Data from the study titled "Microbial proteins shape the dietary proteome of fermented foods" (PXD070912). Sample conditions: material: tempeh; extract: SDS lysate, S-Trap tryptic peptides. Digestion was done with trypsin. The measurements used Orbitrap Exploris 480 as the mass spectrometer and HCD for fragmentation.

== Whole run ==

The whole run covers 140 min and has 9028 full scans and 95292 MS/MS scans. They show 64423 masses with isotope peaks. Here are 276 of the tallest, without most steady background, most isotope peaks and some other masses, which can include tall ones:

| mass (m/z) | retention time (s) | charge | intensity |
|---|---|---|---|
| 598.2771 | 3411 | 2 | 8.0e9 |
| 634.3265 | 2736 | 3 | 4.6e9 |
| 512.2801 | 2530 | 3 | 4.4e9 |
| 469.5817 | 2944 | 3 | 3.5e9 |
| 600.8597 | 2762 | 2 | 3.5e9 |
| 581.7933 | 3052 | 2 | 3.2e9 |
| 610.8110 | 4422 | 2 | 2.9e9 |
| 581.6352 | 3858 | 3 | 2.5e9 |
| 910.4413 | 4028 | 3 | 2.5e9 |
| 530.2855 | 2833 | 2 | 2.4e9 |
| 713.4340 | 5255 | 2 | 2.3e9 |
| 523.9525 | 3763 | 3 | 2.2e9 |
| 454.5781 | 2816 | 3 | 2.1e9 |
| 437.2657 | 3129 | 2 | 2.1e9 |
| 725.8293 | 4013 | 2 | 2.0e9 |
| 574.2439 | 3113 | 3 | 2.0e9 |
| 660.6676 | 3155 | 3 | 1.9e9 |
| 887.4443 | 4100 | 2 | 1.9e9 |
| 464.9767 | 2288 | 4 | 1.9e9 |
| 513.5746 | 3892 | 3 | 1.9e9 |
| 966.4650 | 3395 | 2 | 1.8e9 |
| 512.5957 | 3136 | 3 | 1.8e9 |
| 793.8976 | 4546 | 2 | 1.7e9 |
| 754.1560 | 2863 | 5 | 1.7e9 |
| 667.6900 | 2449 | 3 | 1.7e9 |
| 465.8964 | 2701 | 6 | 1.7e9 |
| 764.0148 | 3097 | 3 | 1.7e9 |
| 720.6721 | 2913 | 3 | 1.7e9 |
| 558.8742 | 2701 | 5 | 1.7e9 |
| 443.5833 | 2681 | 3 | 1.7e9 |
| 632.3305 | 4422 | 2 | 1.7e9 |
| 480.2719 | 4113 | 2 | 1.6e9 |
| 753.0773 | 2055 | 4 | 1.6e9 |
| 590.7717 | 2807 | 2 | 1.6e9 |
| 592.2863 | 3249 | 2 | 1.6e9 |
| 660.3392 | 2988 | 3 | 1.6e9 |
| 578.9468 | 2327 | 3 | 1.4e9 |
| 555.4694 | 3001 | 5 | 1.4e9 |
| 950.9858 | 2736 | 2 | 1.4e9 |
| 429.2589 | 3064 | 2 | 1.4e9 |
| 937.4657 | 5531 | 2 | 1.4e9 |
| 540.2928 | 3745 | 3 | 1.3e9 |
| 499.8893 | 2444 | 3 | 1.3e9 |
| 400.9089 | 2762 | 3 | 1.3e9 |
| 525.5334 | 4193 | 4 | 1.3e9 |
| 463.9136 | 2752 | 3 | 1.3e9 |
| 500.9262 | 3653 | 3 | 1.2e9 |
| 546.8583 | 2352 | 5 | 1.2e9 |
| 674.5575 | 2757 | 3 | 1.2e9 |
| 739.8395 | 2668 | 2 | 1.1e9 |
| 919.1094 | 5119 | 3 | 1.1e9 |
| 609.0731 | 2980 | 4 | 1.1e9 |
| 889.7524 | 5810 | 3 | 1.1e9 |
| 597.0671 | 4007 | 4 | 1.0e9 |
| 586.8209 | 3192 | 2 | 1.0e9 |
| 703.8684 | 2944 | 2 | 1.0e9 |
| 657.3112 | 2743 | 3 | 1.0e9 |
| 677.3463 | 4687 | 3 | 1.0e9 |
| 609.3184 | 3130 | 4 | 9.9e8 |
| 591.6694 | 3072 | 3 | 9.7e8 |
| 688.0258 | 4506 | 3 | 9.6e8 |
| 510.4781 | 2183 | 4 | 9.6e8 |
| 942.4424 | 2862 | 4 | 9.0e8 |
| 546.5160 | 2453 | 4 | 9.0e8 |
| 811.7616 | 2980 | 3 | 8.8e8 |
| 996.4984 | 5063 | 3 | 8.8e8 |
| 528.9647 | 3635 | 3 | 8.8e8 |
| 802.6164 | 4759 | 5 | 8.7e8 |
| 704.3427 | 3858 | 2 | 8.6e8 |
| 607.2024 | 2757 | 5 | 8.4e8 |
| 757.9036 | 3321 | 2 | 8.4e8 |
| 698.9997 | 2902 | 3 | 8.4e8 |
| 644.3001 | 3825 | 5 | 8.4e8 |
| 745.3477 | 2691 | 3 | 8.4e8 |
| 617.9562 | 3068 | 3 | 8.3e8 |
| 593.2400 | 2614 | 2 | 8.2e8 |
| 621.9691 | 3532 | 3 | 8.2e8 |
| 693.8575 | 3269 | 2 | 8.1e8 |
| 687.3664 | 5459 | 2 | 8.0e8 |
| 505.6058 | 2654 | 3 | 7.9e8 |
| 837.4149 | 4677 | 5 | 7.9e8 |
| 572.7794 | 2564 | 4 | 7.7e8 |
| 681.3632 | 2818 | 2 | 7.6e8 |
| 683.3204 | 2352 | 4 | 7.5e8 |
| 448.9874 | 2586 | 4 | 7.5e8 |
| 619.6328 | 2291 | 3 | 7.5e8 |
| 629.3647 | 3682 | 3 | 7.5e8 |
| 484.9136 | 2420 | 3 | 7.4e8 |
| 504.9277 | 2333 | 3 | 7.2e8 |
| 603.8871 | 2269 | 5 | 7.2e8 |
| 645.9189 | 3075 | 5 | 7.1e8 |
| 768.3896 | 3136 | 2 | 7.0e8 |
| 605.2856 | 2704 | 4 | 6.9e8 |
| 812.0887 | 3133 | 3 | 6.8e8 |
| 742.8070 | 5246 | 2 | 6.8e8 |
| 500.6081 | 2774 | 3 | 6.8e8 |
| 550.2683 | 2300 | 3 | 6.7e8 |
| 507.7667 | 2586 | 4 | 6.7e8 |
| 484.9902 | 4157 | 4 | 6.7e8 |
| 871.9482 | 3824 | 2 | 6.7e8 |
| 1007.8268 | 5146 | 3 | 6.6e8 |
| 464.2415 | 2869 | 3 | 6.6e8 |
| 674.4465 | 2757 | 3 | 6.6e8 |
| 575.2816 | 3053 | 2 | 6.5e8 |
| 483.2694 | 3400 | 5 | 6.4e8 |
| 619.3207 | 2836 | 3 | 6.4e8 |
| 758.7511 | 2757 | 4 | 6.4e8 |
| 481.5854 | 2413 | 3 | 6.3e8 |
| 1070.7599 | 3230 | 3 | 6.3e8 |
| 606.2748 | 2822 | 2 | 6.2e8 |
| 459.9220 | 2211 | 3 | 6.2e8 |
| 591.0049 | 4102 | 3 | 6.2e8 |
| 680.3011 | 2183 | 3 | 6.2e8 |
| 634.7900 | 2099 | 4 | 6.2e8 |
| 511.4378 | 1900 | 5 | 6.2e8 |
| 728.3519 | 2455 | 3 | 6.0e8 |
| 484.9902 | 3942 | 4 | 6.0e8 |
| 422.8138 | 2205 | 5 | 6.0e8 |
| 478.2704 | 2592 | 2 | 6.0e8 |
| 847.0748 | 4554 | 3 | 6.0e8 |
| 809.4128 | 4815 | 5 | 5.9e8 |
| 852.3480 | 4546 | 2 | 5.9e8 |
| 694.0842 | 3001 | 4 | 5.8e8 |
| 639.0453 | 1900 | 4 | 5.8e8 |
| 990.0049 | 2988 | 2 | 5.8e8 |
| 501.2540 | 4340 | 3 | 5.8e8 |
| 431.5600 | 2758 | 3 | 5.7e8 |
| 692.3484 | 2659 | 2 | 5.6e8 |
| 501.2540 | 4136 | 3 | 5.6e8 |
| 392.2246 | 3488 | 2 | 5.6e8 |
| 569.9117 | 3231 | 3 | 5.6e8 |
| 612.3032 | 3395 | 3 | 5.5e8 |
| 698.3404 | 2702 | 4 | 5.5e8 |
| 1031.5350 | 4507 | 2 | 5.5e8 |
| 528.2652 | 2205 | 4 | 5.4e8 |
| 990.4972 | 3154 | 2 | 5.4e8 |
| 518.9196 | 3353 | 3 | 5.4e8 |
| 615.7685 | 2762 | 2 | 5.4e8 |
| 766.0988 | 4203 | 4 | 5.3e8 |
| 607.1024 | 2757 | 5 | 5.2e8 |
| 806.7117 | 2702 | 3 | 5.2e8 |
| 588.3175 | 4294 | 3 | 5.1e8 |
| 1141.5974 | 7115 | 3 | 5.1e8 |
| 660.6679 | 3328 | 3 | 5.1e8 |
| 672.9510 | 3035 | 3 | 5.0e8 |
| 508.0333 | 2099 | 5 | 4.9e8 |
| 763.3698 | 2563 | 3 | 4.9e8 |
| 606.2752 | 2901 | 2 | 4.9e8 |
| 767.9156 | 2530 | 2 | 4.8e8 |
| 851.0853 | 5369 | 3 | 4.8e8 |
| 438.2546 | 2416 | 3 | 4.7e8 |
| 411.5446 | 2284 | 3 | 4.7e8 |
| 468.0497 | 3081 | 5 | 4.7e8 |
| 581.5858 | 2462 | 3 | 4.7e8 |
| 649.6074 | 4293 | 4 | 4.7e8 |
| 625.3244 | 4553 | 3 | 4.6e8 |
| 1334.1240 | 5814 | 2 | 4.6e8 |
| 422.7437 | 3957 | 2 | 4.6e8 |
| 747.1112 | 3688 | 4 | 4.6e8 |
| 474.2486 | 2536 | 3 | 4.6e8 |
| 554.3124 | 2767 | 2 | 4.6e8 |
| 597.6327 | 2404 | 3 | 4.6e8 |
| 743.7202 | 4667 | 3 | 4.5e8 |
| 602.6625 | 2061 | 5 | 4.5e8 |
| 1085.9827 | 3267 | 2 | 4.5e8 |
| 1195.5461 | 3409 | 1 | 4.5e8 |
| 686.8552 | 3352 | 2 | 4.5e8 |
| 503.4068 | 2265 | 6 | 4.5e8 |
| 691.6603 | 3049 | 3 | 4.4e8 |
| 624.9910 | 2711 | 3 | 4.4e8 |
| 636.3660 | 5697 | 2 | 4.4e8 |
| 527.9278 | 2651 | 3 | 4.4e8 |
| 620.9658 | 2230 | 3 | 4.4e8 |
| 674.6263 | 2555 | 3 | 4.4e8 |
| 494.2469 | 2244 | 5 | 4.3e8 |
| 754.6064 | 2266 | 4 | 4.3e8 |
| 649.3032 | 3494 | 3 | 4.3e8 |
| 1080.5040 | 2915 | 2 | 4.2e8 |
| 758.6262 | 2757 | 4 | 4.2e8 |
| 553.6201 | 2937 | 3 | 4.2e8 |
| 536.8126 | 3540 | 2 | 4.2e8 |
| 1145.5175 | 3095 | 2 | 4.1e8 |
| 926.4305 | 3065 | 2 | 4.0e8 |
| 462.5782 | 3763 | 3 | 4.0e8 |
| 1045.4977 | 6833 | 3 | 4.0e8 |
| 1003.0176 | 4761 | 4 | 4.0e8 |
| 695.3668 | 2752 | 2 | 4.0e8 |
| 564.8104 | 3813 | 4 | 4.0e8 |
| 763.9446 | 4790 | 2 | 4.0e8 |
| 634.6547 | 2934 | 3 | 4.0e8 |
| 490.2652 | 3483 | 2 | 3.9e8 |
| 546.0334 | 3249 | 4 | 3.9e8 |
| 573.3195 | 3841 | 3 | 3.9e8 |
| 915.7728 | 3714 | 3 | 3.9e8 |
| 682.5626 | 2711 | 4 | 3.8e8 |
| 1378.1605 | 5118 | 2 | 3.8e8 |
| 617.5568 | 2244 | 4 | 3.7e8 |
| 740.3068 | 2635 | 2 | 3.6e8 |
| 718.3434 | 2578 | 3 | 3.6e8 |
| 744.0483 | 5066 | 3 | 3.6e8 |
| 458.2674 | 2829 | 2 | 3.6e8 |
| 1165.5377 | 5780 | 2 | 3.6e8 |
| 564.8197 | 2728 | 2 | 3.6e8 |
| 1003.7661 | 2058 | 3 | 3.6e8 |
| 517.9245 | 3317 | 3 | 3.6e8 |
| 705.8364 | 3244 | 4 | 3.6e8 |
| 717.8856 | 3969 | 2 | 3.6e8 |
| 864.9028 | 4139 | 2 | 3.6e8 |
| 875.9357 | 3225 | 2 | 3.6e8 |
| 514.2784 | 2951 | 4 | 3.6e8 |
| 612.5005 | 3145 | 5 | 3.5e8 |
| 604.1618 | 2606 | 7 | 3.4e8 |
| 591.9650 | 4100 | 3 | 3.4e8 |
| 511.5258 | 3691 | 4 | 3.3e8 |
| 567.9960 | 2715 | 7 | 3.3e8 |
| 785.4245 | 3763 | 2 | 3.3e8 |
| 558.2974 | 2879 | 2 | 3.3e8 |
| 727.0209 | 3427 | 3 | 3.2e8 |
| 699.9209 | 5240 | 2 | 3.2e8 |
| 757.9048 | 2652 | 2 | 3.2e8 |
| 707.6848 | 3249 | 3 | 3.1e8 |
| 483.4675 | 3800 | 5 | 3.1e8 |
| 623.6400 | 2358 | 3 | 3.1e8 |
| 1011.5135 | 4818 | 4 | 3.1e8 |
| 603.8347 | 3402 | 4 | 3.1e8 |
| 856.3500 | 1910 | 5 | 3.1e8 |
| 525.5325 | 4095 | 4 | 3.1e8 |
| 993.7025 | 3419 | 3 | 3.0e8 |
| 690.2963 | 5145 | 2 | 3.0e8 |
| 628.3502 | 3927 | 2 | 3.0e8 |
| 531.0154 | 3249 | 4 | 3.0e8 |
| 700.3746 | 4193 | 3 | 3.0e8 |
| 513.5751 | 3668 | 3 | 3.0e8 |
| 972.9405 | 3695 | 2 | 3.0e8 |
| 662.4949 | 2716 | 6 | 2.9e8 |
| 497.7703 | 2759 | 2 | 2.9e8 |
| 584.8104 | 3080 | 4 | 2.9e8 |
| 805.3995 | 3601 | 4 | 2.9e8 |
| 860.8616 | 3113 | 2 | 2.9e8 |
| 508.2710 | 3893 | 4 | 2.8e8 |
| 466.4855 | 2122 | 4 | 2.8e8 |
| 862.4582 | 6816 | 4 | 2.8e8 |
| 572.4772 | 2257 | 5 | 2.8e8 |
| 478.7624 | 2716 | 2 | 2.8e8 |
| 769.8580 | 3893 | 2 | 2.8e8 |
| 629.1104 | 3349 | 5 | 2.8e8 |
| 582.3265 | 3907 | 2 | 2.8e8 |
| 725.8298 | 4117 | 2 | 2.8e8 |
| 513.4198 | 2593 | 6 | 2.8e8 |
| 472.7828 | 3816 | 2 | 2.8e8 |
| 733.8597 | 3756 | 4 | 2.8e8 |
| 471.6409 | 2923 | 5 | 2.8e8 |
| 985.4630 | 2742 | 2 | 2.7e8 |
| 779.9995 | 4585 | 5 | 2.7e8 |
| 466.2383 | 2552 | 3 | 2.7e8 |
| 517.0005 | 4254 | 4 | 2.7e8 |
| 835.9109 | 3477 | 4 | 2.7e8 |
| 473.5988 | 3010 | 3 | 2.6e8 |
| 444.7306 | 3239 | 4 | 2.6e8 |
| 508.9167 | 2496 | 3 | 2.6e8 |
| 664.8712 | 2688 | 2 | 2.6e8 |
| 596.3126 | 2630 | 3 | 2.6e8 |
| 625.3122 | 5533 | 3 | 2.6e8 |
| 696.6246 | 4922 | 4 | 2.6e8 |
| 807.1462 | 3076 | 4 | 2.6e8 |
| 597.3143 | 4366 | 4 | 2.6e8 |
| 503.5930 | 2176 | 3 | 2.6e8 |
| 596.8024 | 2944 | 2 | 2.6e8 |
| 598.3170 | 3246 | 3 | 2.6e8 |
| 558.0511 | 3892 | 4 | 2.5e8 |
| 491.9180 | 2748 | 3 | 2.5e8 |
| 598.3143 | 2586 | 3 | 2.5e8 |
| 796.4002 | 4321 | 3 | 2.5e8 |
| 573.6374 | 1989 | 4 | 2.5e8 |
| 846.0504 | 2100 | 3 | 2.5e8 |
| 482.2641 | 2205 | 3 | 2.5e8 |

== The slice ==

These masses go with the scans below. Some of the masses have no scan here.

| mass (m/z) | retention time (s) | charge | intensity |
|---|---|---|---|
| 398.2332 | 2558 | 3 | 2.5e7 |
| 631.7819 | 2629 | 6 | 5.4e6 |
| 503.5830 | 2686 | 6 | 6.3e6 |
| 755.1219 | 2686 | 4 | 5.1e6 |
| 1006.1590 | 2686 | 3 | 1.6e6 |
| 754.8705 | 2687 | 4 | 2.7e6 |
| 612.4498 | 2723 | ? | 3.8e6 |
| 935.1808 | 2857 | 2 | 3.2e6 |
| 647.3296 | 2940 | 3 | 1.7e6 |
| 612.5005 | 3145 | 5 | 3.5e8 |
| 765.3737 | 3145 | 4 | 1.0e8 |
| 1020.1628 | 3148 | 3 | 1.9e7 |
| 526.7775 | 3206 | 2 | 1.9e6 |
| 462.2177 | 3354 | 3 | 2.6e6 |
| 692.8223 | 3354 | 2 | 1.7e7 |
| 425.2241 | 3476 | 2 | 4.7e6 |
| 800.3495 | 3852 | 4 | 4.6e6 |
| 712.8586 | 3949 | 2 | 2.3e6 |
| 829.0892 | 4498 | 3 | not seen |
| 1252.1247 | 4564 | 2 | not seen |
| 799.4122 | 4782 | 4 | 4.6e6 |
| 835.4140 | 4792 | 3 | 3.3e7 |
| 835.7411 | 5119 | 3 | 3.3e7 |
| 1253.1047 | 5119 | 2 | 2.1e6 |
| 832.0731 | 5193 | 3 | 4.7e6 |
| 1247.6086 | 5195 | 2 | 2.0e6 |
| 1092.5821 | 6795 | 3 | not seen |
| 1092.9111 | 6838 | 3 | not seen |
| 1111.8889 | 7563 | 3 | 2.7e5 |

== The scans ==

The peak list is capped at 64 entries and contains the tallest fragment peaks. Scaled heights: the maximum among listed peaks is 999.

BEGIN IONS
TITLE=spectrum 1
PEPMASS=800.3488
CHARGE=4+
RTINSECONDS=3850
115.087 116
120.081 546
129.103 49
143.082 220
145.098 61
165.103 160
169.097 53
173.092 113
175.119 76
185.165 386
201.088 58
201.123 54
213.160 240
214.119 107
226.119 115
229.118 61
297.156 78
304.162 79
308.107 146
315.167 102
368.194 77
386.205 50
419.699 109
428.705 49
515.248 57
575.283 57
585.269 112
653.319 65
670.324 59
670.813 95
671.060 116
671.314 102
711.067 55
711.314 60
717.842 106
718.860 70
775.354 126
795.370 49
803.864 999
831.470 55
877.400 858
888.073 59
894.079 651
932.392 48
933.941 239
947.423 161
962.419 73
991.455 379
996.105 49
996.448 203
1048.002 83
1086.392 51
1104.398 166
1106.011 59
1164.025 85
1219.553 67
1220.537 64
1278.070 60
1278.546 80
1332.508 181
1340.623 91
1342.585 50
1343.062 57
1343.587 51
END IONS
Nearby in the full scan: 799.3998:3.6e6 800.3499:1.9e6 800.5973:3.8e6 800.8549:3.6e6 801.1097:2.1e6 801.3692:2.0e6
Top hit: AAATAEEDDDDLDLFGDETEEDKKAAEER
Confidence: 99%
Ions assigned: {"a2": 115.087, "imm F": 120.081, "b2": 143.082, "internal AT-CO": 145.098, "internal AT": 173.092, "y1": 175.119, "internal AE": 201.088, "internal DL-CO": 201.123, "b3": 214.119, "internal DL": 229.118, "b4-H2O": 297.156, "y2": 304.162, "b4": 315.167, "b5-H2O": 368.194, "b5": 386.205, "b6": 515.248, "y5": 575.283, "y15+++": 585.269, "y11++": 653.319, "y12++": 717.842, "y13++": 775.354, "y14++": 803.864, "y7": 831.470, "y15++": 877.400, "y16++": 933.941, "y17++": 991.455, "y18++": 1048.002, "b11-H2O": 1086.392, "b11": 1104.398, "y21++": 1220.537, "b13": 1332.508}

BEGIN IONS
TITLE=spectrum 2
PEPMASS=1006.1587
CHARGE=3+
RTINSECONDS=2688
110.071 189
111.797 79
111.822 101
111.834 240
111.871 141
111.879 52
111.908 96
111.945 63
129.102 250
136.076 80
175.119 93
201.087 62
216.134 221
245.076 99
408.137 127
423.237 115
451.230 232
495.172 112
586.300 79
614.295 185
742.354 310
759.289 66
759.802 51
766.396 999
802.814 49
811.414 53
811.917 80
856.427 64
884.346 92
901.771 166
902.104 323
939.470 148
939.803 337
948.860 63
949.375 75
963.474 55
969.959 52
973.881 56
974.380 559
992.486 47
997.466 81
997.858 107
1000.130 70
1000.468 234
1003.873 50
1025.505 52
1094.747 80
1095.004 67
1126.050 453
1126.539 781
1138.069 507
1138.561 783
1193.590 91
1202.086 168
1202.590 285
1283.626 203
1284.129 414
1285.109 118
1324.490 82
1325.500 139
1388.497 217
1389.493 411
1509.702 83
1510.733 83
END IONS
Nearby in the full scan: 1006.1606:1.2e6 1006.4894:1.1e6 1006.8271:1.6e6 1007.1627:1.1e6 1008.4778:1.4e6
Top hit: AELHYQPQHQYPLRYPNDPHQQTR
Confidence: 90%
Ions assigned: {"imm H": 110.071, "imm Y": 136.076, "y1": 175.119, "b2": 201.087, "a4": 423.237, "b4": 451.230, "a5": 586.300, "b5": 614.295, "b6": 742.354, "y6": 766.396, "y13++": 811.414, "y13++ isotope": 811.917, "y21+++": 901.771, "y21+++ isotope": 902.104, "y22+++": 939.470, "y22+++ isotope": 939.803, "y16++": 1025.505, "b18++": 1126.050, "y18++": 1138.069, "y18++ isotope": 1138.561, "y19-NH3++": 1193.590, "y19++": 1202.086, "y19++ isotope": 1202.590, "y20++": 1283.626, "y20++ isotope": 1284.129}

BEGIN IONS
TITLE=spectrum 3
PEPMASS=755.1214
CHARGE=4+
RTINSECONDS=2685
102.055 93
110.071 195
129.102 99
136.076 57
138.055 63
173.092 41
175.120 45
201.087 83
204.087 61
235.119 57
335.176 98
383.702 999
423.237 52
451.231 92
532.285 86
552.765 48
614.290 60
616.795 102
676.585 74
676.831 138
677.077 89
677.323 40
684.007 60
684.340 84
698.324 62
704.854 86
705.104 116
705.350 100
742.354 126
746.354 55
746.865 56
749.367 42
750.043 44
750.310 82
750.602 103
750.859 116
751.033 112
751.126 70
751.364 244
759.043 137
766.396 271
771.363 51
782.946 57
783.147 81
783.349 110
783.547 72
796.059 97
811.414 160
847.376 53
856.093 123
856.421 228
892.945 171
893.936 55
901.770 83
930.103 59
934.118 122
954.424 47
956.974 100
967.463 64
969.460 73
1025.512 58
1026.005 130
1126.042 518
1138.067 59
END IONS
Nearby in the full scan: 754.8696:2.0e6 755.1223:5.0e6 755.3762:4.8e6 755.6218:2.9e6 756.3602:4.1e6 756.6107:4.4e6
Top hit: AELHYQPQHQYPLRYPNDPHQQTR as its M+1 isotope
Confidence: 99%
Ions assigned: {"imm E": 102.055, "imm H": 110.071, "imm Y": 136.076, "a2": 173.092, "y1": 175.120, "b2": 201.087, "internal PH": 235.119, "y5++": 335.176, "y6++": 383.702, "a4": 423.237, "b4": 451.231, "y4": 532.285, "b9++": 552.765, "b5": 614.290, "b10++": 616.795, "y16+++": 684.007, "y16+++ isotope": 684.340, "b11++": 698.324, "y22++++": 704.854, "y22++++ isotope": 705.104, "y22++++ 2nd isotope": 705.350, "b6": 742.354, "y6-NH3": 749.367, "b18+++": 751.033, "b18+++ isotope": 751.364, "y18+++": 759.043, "y6": 766.396, "y13++": 811.414, "y14++": 892.945, "y21+++": 901.770, "y15++": 956.974, "b8": 967.463, "y16++": 1025.512, "b18++": 1126.042, "y18++": 1138.067}

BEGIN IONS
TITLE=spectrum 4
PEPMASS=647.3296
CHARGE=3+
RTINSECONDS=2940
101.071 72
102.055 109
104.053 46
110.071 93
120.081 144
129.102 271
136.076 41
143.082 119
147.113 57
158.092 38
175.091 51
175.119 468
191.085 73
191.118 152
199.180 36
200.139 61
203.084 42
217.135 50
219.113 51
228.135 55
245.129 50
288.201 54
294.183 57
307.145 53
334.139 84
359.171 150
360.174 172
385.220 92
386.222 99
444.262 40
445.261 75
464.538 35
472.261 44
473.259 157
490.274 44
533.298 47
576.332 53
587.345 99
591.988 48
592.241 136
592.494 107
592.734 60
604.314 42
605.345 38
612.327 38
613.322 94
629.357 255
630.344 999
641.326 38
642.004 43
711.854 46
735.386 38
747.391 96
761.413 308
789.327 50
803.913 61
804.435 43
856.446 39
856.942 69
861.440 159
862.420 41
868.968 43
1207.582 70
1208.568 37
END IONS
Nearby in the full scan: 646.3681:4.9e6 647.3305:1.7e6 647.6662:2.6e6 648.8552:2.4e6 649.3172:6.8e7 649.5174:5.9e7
Top hit: AFDLASKPEGAGSATKDFK
Confidence: 90%
Ions assigned: {"imm E": 102.055, "imm F": 120.081, "y1-H2O": 129.102, "y1": 147.113, "a2": 191.118, "b2": 219.113, "y2": 294.183, "b3": 334.139, "parent-H2O+++": 641.326, "y14++": 711.854, "y15++": 747.391, "y16++": 803.913, "y17++": 861.440, "y12": 1207.582}

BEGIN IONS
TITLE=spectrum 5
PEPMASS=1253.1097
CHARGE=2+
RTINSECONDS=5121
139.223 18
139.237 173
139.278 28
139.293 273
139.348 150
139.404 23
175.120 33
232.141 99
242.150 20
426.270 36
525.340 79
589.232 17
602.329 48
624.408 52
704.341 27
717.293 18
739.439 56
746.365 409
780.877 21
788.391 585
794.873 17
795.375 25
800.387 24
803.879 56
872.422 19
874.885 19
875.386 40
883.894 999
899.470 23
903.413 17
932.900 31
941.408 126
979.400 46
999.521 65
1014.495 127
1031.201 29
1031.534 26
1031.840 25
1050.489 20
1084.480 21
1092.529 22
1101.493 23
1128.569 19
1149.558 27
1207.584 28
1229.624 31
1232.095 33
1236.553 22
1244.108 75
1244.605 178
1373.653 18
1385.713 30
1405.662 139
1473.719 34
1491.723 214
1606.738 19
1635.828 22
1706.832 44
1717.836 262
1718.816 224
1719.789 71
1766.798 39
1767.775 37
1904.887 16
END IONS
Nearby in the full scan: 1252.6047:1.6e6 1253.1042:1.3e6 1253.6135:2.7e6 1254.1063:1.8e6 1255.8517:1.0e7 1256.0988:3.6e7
Top hit: ALIQVVN(deam)C(cam)N(deam)GERVFDGELQEGR
Confidence: 99%
Ions assigned: {"y1": 175.120, "y2": 232.141, "internal IQ": 242.150, "b4": 426.270, "b5": 525.340, "y5": 602.329, "b6": 624.408, "b7": 739.439, "y13++": 746.365, "y7": 788.391, "y14-H2O++": 794.873, "y14-NH3++": 795.375, "y14++": 803.879, "y15-H2O++": 874.885, "y15-NH3++": 875.386, "y15++": 883.894, "b8": 899.470, "y8": 903.413, "y16-NH3++": 932.900, "y16++": 941.408, "b9": 1014.495, "y9": 1050.489, "y10": 1149.558, "parent-H2O++": 1244.108, "parent-NH3++": 1244.605, "y13-H2O": 1473.719, "y13": 1491.723, "y14": 1606.738, "b15": 1717.836, "y15": 1766.798}

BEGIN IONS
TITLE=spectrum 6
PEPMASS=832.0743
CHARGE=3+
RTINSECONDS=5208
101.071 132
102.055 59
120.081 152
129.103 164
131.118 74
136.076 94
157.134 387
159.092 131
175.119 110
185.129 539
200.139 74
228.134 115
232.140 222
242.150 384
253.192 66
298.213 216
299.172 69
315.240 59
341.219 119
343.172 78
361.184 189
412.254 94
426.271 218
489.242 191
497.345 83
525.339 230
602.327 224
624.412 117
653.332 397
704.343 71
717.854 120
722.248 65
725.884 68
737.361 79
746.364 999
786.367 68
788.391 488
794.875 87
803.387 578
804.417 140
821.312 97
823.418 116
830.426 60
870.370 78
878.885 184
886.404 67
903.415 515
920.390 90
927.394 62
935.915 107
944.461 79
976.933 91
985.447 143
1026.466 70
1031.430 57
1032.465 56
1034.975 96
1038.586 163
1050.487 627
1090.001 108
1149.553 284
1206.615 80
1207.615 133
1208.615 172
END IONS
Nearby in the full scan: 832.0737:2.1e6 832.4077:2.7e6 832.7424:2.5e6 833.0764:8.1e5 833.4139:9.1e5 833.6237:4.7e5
Compared with scan 5, this peptide measures about 11.00 Da lighter. Recurring here: that scan's y1, y2, y5, y7, y8, y9, y10 and y13++.
Top hit: ALIQVVNC(triox)NGERVFDGELQEGR
Confidence: 90%
Ions assigned: {"imm Q": 101.071, "imm E": 102.055, "imm F": 120.081, "a2": 157.134, "y1": 175.119, "b2": 185.129, "internal QV-CO": 200.139, "internal QV": 228.134, "y2": 232.140, "internal IQ": 242.150, "b3": 298.213, "internal IQV": 341.219, "y3-H2O": 343.172, "y3": 361.184, "b4": 426.271, "y4": 489.242, "a5": 497.345, "b5": 525.339, "y5": 602.327, "b6": 624.412, "y11++": 653.332, "y12++": 717.854, "y13-H2O++": 737.361, "y13++": 746.364, "y7": 788.391, "y14-NH3++": 794.875, "y14++": 803.387, "y15-NH3++": 870.370, "y15++": 878.885, "y8": 903.415, "y16-NH3++": 927.394, "y17-NH3++": 976.933, "y17++": 985.447, "y18-NH3++": 1026.466, "y18++": 1034.975, "y9": 1050.487, "y19-H2O++": 1090.001, "y10": 1149.553}

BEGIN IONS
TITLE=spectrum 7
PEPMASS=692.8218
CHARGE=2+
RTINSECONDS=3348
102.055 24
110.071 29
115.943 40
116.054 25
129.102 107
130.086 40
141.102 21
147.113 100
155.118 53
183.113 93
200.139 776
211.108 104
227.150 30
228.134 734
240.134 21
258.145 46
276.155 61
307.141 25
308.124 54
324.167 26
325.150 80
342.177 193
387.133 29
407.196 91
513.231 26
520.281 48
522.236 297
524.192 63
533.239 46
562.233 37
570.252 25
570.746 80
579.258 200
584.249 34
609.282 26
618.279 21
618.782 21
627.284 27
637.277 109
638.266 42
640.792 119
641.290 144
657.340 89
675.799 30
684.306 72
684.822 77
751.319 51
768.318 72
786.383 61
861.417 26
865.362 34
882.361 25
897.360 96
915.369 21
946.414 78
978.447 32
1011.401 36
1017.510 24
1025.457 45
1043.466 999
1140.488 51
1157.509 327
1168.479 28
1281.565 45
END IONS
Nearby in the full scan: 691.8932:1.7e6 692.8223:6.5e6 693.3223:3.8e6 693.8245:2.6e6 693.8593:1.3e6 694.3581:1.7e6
Top hit: NLNPC(cam)EHIMEK
Confidence: 99%
Ions assigned: {"imm E": 102.055, "imm H": 110.071, "y1-H2O": 129.102, "y1-NH3": 130.086, "y1": 147.113, "a2": 200.139, "b2-NH3": 211.108, "b2": 228.134, "y2-H2O": 258.145, "y2": 276.155, "b3-H2O": 324.167, "b3-NH3": 325.150, "b3": 342.177, "internal PC(cam)E": 387.133, "y3": 407.196, "y8-H2O++": 513.231, "y4": 520.281, "y8++": 522.236, "internal PC(cam)EH": 524.192, "y9-H2O++": 570.252, "y9-NH3++": 570.746, "y9++": 579.258, "y10-NH3++": 627.284, "internal PC(cam)EHI": 637.277, "y5": 657.340, "parent-NH3++": 684.306, "internal PC(cam)EHIM": 768.318, "y6": 786.383, "b7": 865.362, "y7": 946.414, "b8": 978.447, "y8-H2O": 1025.457, "y8": 1043.466, "y9-NH3": 1140.488, "y9": 1157.509}

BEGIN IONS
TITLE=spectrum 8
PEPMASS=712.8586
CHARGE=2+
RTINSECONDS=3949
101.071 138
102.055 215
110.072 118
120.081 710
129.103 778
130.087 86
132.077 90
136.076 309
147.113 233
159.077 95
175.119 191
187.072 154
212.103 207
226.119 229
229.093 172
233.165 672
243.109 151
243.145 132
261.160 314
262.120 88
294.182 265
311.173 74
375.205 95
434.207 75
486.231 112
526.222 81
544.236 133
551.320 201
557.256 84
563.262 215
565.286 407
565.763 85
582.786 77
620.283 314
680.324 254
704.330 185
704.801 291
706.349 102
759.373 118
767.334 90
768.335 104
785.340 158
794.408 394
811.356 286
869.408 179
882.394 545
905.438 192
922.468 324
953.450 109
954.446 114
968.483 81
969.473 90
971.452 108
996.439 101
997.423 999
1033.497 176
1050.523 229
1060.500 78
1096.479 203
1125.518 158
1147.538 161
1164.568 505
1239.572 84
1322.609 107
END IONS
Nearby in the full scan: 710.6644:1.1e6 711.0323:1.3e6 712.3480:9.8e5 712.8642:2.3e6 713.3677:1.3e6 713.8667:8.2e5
Top hit: LFNQQNEGSIFK
Confidence: 90%
Ions assigned: {"imm Q": 101.071, "imm E": 102.055, "imm F": 120.081, "y1-H2O": 129.103, "y1-NH3": 130.087, "y1": 147.113, "a2": 233.165, "b2": 261.160, "y2": 294.182, "b3": 375.205, "b4-NH3": 486.231, "y5": 551.320, "y10++": 582.786, "y7": 794.408, "y8-NH3": 905.438, "y8": 922.468, "y9-NH3": 1033.497, "y9": 1050.523, "y10-NH3": 1147.538, "y10": 1164.568}

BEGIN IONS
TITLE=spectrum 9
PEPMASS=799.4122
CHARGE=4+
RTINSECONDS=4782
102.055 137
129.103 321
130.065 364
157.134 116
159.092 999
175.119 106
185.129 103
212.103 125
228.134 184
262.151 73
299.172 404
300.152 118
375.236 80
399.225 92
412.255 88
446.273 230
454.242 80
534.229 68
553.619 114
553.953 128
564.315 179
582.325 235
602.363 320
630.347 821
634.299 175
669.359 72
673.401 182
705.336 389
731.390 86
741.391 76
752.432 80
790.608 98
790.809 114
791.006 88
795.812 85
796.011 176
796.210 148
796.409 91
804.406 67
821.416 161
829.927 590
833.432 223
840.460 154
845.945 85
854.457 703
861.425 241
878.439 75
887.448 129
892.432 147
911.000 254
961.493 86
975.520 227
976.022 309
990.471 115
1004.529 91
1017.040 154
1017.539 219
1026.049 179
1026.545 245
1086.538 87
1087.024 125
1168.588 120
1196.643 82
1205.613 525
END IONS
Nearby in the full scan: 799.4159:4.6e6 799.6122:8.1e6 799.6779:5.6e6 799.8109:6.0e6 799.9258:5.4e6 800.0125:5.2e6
Top hit: LNALKPDNRIESEGGLIETWNPNNKPFQ
Confidence: 90%
Ions assigned: {"imm E": 102.055, "imm W": 159.092, "b2": 228.134, "b3": 299.172, "b4": 412.255, "internal PNNK": 454.242, "b7": 752.432, "b16-NH3++": 845.945, "b16++": 854.457, "b17++": 911.000, "b18++": 975.520, "b18++ isotope": 976.022, "b19-H2O++": 1017.040, "b19-NH3++": 1017.539, "b19++": 1026.049, "b19++ isotope": 1026.545, "y19++": 1087.024}

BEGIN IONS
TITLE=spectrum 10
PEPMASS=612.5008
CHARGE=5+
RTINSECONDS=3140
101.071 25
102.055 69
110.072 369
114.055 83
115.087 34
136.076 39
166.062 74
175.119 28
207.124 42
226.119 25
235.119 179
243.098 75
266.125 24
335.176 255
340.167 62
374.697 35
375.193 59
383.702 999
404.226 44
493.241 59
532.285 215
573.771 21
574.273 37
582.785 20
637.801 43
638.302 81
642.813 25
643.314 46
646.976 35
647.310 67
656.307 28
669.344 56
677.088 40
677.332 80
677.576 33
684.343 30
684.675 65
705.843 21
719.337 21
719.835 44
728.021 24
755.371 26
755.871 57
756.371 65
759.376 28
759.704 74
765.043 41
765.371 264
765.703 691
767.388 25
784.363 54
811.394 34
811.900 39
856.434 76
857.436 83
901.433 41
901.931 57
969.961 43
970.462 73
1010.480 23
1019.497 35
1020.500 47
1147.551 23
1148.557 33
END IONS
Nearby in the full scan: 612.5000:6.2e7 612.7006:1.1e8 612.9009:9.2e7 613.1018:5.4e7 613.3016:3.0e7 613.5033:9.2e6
Compared with scan 2, this peptide measures about 42.01 Da heavier. Shared peaks include scan 2's y1. Moved by the same mass: that scan's b2 to 243.098, b4 to 493.241, b5 to 656.307, b6 to 784.363.
Top hit: (ac)-AELHYQPQHQYPLRYPNDPHQQTR
Confidence: 99%
Ions assigned: {"imm Q": 101.071, "imm E": 102.055, "imm H": 110.072, "b1": 114.055, "imm Y": 136.076, "y1": 175.119, "internal PH-CO": 207.124, "internal QP": 226.119, "internal PH": 235.119, "b2": 243.098, "internal QH": 266.125, "y5++": 335.176, "y6-H2O++": 374.697, "y6-NH3++": 375.193, "y6++": 383.702, "y3": 404.226, "b4": 493.241, "y4": 532.285, "b9++": 573.771, "b10++": 637.801, "b5": 656.307, "y5": 669.344, "b11++": 719.337, "a6": 756.371, "parent++++": 765.371, "b6": 784.363}

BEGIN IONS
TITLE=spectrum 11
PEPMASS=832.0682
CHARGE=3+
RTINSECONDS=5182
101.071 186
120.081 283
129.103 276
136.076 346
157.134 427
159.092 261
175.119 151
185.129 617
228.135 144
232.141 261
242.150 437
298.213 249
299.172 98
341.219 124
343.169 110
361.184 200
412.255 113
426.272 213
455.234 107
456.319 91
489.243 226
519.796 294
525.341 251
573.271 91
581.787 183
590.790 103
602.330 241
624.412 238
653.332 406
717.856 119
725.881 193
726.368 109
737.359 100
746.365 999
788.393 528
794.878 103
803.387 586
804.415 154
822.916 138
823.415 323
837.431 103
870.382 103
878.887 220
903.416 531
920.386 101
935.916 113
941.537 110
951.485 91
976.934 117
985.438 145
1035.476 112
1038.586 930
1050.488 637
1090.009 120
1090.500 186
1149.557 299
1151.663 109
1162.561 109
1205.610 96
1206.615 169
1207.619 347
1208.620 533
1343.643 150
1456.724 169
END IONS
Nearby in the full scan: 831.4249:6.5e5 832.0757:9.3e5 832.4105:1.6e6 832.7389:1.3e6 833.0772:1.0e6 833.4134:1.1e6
Same precursor as scan 6 and at about the same time. The peaks in common include scan 6's y9, y10, y11++, y12++, y13++, y14++, y15++ and y17++.
Top hit: ALIQVVNC(triox)NGERVFDGELQEGR
Confidence: 90%
Ions assigned: {"imm Q": 101.071, "imm F": 120.081, "a2": 157.134, "y1": 175.119, "b2": 185.129, "internal QV": 228.135, "y2": 232.141, "internal IQ": 242.150, "b3": 298.213, "internal IQV": 341.219, "y3": 361.184, "b4": 426.272, "y4": 489.243, "b5": 525.341, "y5": 602.330, "b6": 624.412, "y11++": 653.332, "y12++": 717.856, "y13-H2O++": 737.359, "y13++": 746.365, "y7": 788.393, "y14-NH3++": 794.878, "y14++": 803.387, "y15++": 878.887, "y8": 903.416, "y17-NH3++": 976.934, "y17++": 985.438, "y9": 1050.488, "y19-NH3++": 1090.500, "y10": 1149.557}

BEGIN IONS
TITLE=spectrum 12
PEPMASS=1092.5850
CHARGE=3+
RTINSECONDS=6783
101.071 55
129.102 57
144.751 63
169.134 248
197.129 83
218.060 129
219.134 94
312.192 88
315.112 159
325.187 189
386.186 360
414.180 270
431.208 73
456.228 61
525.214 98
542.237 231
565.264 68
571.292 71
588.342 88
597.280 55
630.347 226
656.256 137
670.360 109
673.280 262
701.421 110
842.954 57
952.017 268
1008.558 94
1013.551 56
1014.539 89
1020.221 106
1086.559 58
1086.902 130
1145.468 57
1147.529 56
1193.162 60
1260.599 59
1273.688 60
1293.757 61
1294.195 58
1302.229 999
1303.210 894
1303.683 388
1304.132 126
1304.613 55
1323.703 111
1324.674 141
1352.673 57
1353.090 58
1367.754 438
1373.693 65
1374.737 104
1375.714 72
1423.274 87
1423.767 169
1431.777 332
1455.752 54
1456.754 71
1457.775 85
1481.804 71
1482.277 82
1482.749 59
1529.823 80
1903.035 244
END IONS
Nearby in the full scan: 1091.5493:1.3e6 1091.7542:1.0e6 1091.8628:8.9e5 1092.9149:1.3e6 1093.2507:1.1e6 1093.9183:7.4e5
Top hit: C(cam)GPVQMPYTLLLPSSKEGLTFRGIPNSISI
Confidence: 90%
Ions assigned: {"imm Q": 101.071, "internal PV-CO": 169.134, "internal PV": 197.129, "b2": 218.060, "y2": 219.134, "b3": 315.112, "internal PVQ": 325.187, "a4": 386.186, "b4": 414.180, "internal PVQM": 456.228, "b5-NH3": 525.214, "b5": 542.237, "internal PYTLL": 588.342, "y6": 630.347, "b6-NH3": 656.256, "b6": 673.280, "internal PYTLLL": 701.421, "y18++": 952.017, "y19++": 1008.558, "y28+++": 1020.221, "parent-NH3+++": 1086.902, "b10": 1147.529, "b11": 1260.599, "y24++": 1302.229, "b24++": 1323.703, "y25++": 1367.754, "b12": 1373.693, "y26-NH3++": 1423.274, "y26-NH3++ isotope": 1423.767, "y26++": 1431.777, "y28++": 1529.823, "y18": 1903.035}

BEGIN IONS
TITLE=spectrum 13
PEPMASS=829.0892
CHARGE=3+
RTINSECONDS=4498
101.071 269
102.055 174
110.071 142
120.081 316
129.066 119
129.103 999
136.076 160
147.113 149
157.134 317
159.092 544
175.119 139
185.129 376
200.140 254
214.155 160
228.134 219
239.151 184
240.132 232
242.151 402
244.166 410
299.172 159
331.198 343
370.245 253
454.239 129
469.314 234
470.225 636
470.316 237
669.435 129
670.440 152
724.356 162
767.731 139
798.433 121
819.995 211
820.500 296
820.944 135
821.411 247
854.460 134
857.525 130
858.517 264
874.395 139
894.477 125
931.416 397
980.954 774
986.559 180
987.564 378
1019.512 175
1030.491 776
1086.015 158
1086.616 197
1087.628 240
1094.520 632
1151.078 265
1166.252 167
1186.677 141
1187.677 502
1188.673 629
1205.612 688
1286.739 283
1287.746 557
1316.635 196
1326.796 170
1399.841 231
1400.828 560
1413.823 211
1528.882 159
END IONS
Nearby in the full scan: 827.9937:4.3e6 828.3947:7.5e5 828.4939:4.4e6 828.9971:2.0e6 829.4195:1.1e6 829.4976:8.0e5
Top hit: ALIQVVNC(cam)NGERVFD(-h2o)GELQEGR
Confidence: 10%
Could also be: ALIQVVNC(cam)NGERVFDGELQE(-h2o)GR (10%); ALIQVVNC(cam)NGERVFDGE(-h2o)LQEGR (10%); ALIQVVNC(cam)NGE(-h2o)RVFDGELQEGR (10%)
The site of the modification is ambiguous.
Ions assigned (first sequence): {"imm Q": 101.071, "imm E": 102.055, "imm F": 120.081, "a2": 157.134, "y1": 175.119, "b2": 185.129, "y15++": 874.395, "y16++": 931.416, "y17++": 980.954, "y18++": 1030.491, "y19-NH3++": 1086.015, "y19++": 1094.520}

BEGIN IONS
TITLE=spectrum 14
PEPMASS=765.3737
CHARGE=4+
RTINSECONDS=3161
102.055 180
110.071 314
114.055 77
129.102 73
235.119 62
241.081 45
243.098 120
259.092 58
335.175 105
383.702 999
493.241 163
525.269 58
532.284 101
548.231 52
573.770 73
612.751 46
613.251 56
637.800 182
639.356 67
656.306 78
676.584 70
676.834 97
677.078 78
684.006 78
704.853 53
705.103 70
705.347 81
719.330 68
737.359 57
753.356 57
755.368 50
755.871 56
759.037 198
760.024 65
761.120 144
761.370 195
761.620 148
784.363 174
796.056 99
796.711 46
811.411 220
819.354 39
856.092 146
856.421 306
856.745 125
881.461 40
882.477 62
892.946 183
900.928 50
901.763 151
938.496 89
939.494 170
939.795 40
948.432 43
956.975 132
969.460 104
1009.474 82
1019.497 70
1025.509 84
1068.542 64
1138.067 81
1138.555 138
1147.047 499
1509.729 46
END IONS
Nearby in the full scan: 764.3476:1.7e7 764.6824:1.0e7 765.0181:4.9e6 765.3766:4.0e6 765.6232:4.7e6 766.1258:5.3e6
Same neutral mass as scan 10, in a different charge state and at about the same time. Recurring here: that scan's b5, b6, b9++, b10++, b11++, y4, y5++ and y6++.
Top hit: (ac)-AELHYQPQHQYPLRYPNDPHQQTR
Confidence: 99%
Ions assigned: {"imm E": 102.055, "imm H": 110.071, "b1": 114.055, "internal PH": 235.119, "b2": 243.098, "y5++": 335.175, "y6++": 383.702, "b4": 493.241, "y4": 532.284, "b9++": 573.770, "b10++": 637.800, "b5": 656.306, "y16+++": 684.006, "y22++++": 704.853, "y22++++ isotope": 705.103, "y22++++ 2nd isotope": 705.347, "b11++": 719.330, "y18+++": 759.037, "parent-NH3++++": 761.120, "parent-NH3++++ isotope": 761.370, "parent-NH3++++ 2nd isotope": 761.620, "b6": 784.363, "y13++": 811.411, "y14++": 892.946, "y21+++": 901.763, "y15++": 956.975, "b8": 1009.474, "y16++": 1025.509, "y18++": 1138.067, "b18++": 1147.047}

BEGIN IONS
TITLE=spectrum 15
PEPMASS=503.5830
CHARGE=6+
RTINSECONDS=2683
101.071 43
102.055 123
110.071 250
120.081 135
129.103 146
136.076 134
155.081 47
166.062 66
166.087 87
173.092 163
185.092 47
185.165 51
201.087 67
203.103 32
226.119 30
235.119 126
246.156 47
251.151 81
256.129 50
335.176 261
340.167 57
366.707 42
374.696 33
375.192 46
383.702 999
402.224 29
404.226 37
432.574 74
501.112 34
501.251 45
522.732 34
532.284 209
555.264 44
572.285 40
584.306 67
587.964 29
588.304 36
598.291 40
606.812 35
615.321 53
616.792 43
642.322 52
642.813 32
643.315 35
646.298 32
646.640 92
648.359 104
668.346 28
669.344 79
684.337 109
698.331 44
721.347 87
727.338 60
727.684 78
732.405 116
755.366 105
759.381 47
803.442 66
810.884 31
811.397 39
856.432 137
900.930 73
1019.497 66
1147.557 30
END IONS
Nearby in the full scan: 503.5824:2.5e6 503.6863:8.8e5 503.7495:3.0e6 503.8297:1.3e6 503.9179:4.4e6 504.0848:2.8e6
Against scan 14, this peptide measures about 42.01 Da lighter. Shared peaks include scan 14's y4, y5++ and y6++. Moved by the same mass, divided by the ion's charge: scan 14's b2 to 201.087, b10++ to 616.792, b11++ to 698.331.
Top hit: AELHYQPQHQYPLRYPNDPHQQTR
Confidence: 90%
Ions assigned: {"imm Q": 101.071, "imm E": 102.055, "imm H": 110.071, "imm Y": 136.076, "a2": 173.092, "b2": 201.087, "b4++": 226.119, "internal PH": 235.119, "internal LH": 251.151, "y5++": 335.176, "y6-H2O++": 374.696, "y6-NH3++": 375.192, "y6++": 383.702, "y3": 404.226, "y4": 532.284, "b14+++": 587.964, "b14+++ isotope": 588.304, "b10++": 616.792, "b15+++": 642.322, "y5": 669.344, "b11++": 698.331}

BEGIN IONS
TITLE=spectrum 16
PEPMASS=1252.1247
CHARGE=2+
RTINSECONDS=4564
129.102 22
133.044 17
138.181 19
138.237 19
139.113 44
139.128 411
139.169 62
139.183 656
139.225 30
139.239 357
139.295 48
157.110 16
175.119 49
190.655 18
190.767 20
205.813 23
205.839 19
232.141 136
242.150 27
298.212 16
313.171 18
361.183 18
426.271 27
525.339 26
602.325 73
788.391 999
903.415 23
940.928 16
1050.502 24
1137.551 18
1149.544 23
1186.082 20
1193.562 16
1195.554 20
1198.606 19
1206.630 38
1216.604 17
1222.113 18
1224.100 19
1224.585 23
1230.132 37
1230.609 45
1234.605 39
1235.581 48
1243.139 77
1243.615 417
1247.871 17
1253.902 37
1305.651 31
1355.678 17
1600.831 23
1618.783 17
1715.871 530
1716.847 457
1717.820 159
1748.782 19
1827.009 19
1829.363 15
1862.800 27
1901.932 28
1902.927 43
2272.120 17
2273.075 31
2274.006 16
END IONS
Compared with scan 5, this peptide measures about 1.97 Da lighter. The peaks in common include scan 5's b4, b5, y1, y2, y5, y7, y8 and y10. Shifted by that mass: that scan's b15 to 1715.871.
Top hit: ALIQVVNC(cam)NGERVFDGELQEGR
Confidence: 99%
Ions assigned: {"imm C(cam)": 133.044, "y1-H2O": 157.110, "y1": 175.119, "y2": 232.141, "internal IQ": 242.150, "b3": 298.212, "y3": 361.183, "b4": 426.271, "b5": 525.339, "y5": 602.325, "y7": 788.391, "y8": 903.415, "y10": 1149.544, "y21++": 1216.604, "parent-NH3++": 1243.615, "y11": 1305.651, "b14": 1600.831, "b15": 1715.871, "y15-NH3": 1748.782, "y16-NH3": 1862.800, "b17": 1901.932, "b17 isotope": 1902.927, "b20": 2272.120}

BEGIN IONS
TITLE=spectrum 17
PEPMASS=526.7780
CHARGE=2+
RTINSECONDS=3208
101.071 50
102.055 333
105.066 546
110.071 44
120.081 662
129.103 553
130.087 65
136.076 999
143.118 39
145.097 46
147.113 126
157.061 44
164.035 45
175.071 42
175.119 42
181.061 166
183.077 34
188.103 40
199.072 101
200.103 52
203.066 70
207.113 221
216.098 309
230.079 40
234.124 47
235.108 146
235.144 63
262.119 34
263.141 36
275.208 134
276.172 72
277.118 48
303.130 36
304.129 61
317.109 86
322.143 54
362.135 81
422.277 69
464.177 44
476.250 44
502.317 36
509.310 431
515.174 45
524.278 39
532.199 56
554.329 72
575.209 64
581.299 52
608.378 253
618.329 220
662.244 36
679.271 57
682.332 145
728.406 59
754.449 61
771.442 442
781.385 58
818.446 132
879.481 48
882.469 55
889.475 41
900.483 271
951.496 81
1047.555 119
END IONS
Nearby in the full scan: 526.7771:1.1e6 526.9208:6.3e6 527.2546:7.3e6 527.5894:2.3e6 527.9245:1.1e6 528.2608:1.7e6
Top hit: YASLPNIM(ox)K
Confidence: 80%
Ions assigned: {"y1-H2O": 129.103, "y1-NH3": 130.087, "imm Y": 136.076, "y1": 147.113, "a2": 207.113, "b2": 235.108, "b3-H2O": 304.129, "b3": 322.143, "y5-CH4SO": 554.329, "y5": 618.329, "y7-CH4SO": 754.449, "y7": 818.446, "y8": 889.475}

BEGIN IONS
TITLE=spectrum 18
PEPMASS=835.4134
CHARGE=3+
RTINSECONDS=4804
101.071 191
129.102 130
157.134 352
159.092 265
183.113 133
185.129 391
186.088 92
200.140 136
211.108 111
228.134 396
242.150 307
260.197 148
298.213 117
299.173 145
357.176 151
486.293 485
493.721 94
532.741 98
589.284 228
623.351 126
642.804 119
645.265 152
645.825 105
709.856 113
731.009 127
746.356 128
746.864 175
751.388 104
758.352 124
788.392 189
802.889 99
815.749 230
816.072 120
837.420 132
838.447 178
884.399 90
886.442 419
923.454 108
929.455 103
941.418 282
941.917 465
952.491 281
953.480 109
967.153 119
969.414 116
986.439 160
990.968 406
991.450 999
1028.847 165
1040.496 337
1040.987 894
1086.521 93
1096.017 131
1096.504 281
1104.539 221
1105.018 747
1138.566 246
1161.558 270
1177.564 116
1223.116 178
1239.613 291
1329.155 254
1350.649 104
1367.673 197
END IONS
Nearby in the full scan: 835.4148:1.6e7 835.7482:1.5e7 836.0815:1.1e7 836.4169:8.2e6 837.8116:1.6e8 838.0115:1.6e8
Top hit: unidentified

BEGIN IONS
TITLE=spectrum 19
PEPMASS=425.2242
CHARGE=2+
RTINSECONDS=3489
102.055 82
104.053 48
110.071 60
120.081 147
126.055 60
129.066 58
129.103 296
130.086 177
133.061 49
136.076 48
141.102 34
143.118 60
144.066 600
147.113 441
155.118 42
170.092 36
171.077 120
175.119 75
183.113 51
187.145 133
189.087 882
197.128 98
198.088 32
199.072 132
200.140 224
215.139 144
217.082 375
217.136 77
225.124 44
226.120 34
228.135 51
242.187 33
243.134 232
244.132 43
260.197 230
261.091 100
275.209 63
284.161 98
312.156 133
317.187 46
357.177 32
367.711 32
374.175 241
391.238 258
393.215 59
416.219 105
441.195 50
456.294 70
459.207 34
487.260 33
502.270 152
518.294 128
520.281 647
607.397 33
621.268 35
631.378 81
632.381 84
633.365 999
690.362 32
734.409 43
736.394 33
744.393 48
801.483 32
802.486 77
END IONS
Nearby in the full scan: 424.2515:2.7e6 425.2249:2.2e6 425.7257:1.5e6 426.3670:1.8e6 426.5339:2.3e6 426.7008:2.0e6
Top hit: DTLEMIK
Confidence: 99%
Ions assigned: {"imm E": 102.055, "imm M": 104.053, "y1-H2O": 129.103, "y1-NH3": 130.086, "y1": 147.113, "internal TL-CO": 187.145, "a2": 189.087, "internal TL-H2O": 197.128, "b2-H2O": 199.072, "internal TL": 215.139, "b2": 217.082, "internal LE-H2O": 225.124, "y2-H2O": 242.187, "internal LE": 243.134, "y2": 260.197, "internal EM": 261.091, "b3-H2O": 312.156, "y5++": 317.187, "y6++": 367.711, "internal LEM": 374.175, "y3": 391.238, "parent-H2O++": 416.219, "b4-H2O": 441.195, "b4": 459.207, "internal LEMI": 487.260, "y4-H2O": 502.270, "y4": 520.281, "y5": 633.365, "y6": 734.409}

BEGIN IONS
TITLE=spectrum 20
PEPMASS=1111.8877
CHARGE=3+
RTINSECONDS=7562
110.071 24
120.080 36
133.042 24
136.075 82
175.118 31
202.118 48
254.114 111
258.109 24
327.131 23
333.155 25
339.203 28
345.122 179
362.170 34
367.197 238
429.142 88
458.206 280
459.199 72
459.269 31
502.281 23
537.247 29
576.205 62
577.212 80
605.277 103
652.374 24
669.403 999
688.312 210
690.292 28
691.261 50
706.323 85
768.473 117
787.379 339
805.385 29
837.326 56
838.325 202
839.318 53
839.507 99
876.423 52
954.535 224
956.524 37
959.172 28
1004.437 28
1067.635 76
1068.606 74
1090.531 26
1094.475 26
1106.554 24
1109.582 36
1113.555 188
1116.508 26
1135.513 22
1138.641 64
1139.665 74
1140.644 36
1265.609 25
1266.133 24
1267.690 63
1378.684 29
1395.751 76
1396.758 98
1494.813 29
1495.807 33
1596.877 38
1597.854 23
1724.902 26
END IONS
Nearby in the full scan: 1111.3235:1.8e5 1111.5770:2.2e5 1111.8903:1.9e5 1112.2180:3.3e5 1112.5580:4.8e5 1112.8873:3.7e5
Top hit: (ac)-AAC(cam)IFTVAQDGTADFQTVQEAIDAVPLGNIR
Confidence: 99%
Ions assigned: {"imm F": 120.080, "imm C(cam)": 133.042, "y1": 175.118, "internal QE": 258.109, "b3": 345.122, "b4": 458.206, "y4": 459.269, "b5": 605.277, "y6-NH3": 652.374, "y6": 669.403, "b6-H2O": 688.312, "b6": 706.323, "y7": 768.473, "b7-H2O": 787.379, "b7": 805.385, "y8": 839.507, "b8": 876.423, "y9": 954.535, "y10": 1067.635, "y11": 1138.641, "y12": 1267.690, "y13": 1395.751, "y13 isotope": 1396.758, "y14": 1494.813, "y14 isotope": 1495.807}

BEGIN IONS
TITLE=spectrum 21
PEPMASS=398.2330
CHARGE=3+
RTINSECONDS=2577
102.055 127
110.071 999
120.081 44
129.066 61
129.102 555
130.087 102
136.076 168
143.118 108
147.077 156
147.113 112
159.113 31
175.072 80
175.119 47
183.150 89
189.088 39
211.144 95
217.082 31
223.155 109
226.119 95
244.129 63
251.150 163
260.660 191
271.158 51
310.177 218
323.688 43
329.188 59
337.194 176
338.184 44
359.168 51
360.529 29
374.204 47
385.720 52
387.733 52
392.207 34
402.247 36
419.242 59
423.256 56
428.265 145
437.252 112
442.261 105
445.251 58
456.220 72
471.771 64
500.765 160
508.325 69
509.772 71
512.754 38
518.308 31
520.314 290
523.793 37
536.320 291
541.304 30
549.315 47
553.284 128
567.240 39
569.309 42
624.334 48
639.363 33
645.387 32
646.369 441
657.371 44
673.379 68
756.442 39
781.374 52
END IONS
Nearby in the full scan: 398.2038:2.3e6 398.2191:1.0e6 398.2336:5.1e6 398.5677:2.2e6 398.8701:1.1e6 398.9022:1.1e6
Top hit: HLSVVHPIYK
Confidence: 99%
Ions assigned: {"imm H": 110.071, "y1-H2O": 129.102, "y1-NH3": 130.087, "imm Y": 136.076, "y2-NH3++": 147.077, "y1": 147.113, "internal PI-CO": 183.150, "internal PI": 211.144, "a2": 223.155, "b2": 251.150, "y4++": 260.660, "y2": 310.177, "y5++": 329.188, "b6++": 337.194, "b3": 338.184, "b7++": 385.720, "b4-H2O": 419.242, "b4": 437.252, "b8++": 442.261, "y8++": 471.771, "a5": 508.325, "b5-H2O": 518.308, "y4": 520.314, "b9++": 523.793, "b5": 536.320, "a6": 645.387, "y5": 657.371, "b6": 673.379, "y6": 756.442}

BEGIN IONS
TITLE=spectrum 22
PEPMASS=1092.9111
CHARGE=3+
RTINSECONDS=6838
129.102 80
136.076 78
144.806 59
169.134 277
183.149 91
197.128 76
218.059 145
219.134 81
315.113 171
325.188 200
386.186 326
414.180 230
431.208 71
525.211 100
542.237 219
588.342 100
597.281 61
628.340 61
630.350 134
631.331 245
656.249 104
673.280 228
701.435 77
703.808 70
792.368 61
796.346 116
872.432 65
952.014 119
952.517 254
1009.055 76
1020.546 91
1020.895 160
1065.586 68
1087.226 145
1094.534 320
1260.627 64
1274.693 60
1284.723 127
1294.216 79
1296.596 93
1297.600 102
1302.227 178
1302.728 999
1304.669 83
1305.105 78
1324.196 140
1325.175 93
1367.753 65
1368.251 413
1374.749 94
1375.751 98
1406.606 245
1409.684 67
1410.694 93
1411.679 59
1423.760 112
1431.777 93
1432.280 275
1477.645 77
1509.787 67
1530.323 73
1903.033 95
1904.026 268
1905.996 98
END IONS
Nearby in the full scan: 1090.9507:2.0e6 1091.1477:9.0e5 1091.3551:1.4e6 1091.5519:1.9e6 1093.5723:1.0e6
Relative to scan 12, the neutral mass is about 0.98 Da heavier. Recurring here: scan 12's b2, b3, b4, b5, b6, b11 and y2. Shifted by that mass, divided by the ion's charge: scan 12's y6 to 631.331, y18 to 1904.026, y18++ to 952.517, y19++ to 1009.055, y24++ to 1302.728.
Top hit: C(cam)GPVQMPYTLLLPSSKEGLTFRGIPN(deam)SISI
Confidence: 55%
Ions assigned: {"imm Y": 136.076, "internal PV-CO": 169.134, "internal PV": 197.128, "b2": 218.059, "y2": 219.134, "b3": 315.113, "internal PVQ": 325.188, "a4": 386.186, "b4": 414.180, "b5-NH3": 525.211, "b5": 542.237, "internal PYTLL": 588.342, "y6": 631.331, "b6-NH3": 656.249, "b6": 673.280, "y18++": 952.517, "y19++": 1009.055, "y20++": 1065.586, "parent-NH3+++": 1087.226, "b11": 1260.627, "y24-NH3++": 1294.216, "y24++": 1302.728, "y25++": 1368.251, "y13": 1375.751, "y26-NH3++": 1423.760, "y26++": 1432.280, "y28++": 1530.323, "y18": 1904.026}

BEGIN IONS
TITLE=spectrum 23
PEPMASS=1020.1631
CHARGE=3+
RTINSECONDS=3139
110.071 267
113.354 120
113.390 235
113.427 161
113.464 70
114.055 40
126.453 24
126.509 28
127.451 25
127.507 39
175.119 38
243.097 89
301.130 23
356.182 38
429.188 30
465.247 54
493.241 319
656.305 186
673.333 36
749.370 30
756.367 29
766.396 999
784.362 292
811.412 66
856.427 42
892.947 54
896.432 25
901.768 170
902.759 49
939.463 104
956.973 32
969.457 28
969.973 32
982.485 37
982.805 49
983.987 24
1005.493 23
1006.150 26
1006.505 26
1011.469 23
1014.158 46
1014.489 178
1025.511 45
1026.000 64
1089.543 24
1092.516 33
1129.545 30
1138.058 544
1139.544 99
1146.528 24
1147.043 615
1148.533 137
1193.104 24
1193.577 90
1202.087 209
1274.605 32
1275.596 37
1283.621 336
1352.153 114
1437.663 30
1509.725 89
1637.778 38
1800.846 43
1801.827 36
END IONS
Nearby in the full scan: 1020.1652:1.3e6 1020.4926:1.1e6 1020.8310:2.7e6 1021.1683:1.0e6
Same neutral mass as scan 10, at another charge and at about the same time. Recurring here: that scan's b1, b2, b4, b5, b6 and y1.
Top hit: (ac)-AELHYQPQHQYPLRYPNDPHQQTR
Confidence: 99%
Ions assigned: {"imm H": 110.071, "b1": 114.055, "y1": 175.119, "b2": 243.097, "internal HY": 301.130, "b3": 356.182, "internal HYQ": 429.188, "a4": 465.247, "b4": 493.241, "b5": 656.305, "y6-NH3": 749.370, "a6": 756.367, "y6": 766.396, "b6": 784.362, "y13++": 811.412, "y14++": 892.947, "y21+++": 901.768, "y22+++": 939.463, "y15++": 956.973, "y23+++": 982.485, "b15++": 983.987, "parent-H2O+++": 1014.158, "parent-NH3+++": 1014.489, "y16++": 1025.511, "b17++": 1089.543, "y9": 1092.516, "y18-NH3++": 1129.545, "y18++": 1138.058, "b9": 1146.528, "b18++": 1147.043, "y19-NH3++": 1193.577, "y19++": 1202.087, "b10": 1274.605, "y20++": 1283.621, "y21++": 1352.153, "b11": 1437.663}

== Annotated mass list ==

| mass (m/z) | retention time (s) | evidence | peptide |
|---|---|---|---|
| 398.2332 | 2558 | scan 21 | HLSVVHPIYK |
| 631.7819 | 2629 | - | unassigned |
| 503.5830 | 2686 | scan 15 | AELHYQPQHQYPLRYPNDPHQQTR |
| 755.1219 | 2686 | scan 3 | AELHYQPQHQYPLRYPNDPHQQTR as its M+1 isotope |
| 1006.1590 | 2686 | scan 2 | AELHYQPQHQYPLRYPNDPHQQTR |
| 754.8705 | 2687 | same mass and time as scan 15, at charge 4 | AELHYQPQHQYPLRYPNDPHQQTR |
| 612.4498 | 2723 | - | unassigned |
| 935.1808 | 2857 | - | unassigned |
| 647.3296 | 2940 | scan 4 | AFDLASKPEGAGSATKDFK |
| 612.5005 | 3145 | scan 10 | (ac)-AELHYQPQHQYPLRYPNDPHQQTR |
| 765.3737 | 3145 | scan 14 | (ac)-AELHYQPQHQYPLRYPNDPHQQTR |
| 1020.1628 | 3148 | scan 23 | (ac)-AELHYQPQHQYPLRYPNDPHQQTR |
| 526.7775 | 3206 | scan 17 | YASLPNIM(ox)K (uncertain) |
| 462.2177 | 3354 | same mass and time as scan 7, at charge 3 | NLNPC(cam)EHIMEK |
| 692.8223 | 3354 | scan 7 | NLNPC(cam)EHIMEK |
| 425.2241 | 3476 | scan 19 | DTLEMIK |
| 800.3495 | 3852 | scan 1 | AAATAEEDDDDLDLFGDETEEDKKAAEER |
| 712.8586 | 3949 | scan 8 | LFNQQNEGSIFK |
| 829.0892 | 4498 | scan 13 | ALIQVVNC(cam)NGERVFD(-h2o)GELQEGR (only a guess) |
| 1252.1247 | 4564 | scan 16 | ALIQVVNC(cam)NGERVFDGELQEGR |
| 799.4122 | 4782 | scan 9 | LNALKPDNRIESEGGLIETWNPNNKPFQ |
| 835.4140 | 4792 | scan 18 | unassigned |
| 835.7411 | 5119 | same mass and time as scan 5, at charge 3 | ALIQVVN(deam)C(cam)N(deam)GERVFDGELQEGR |
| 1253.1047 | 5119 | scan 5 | ALIQVVN(deam)C(cam)N(deam)GERVFDGELQEGR |
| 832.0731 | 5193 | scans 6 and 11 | ALIQVVNC(triox)NGERVFDGELQEGR |
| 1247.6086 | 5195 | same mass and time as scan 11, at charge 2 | ALIQVVNC(triox)NGERVFDGELQEGR |
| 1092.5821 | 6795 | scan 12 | C(cam)GPVQMPYTLLLPSSKEGLTFRGIPNSISI |
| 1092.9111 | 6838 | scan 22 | C(cam)GPVQMPYTLLLPSSKEGLTFRGIPN(deam)SISI (uncertain) |
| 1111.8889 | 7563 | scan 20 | (ac)-AAC(cam)IFTVAQDGTADFQTVQEAIDAVPLGNIR |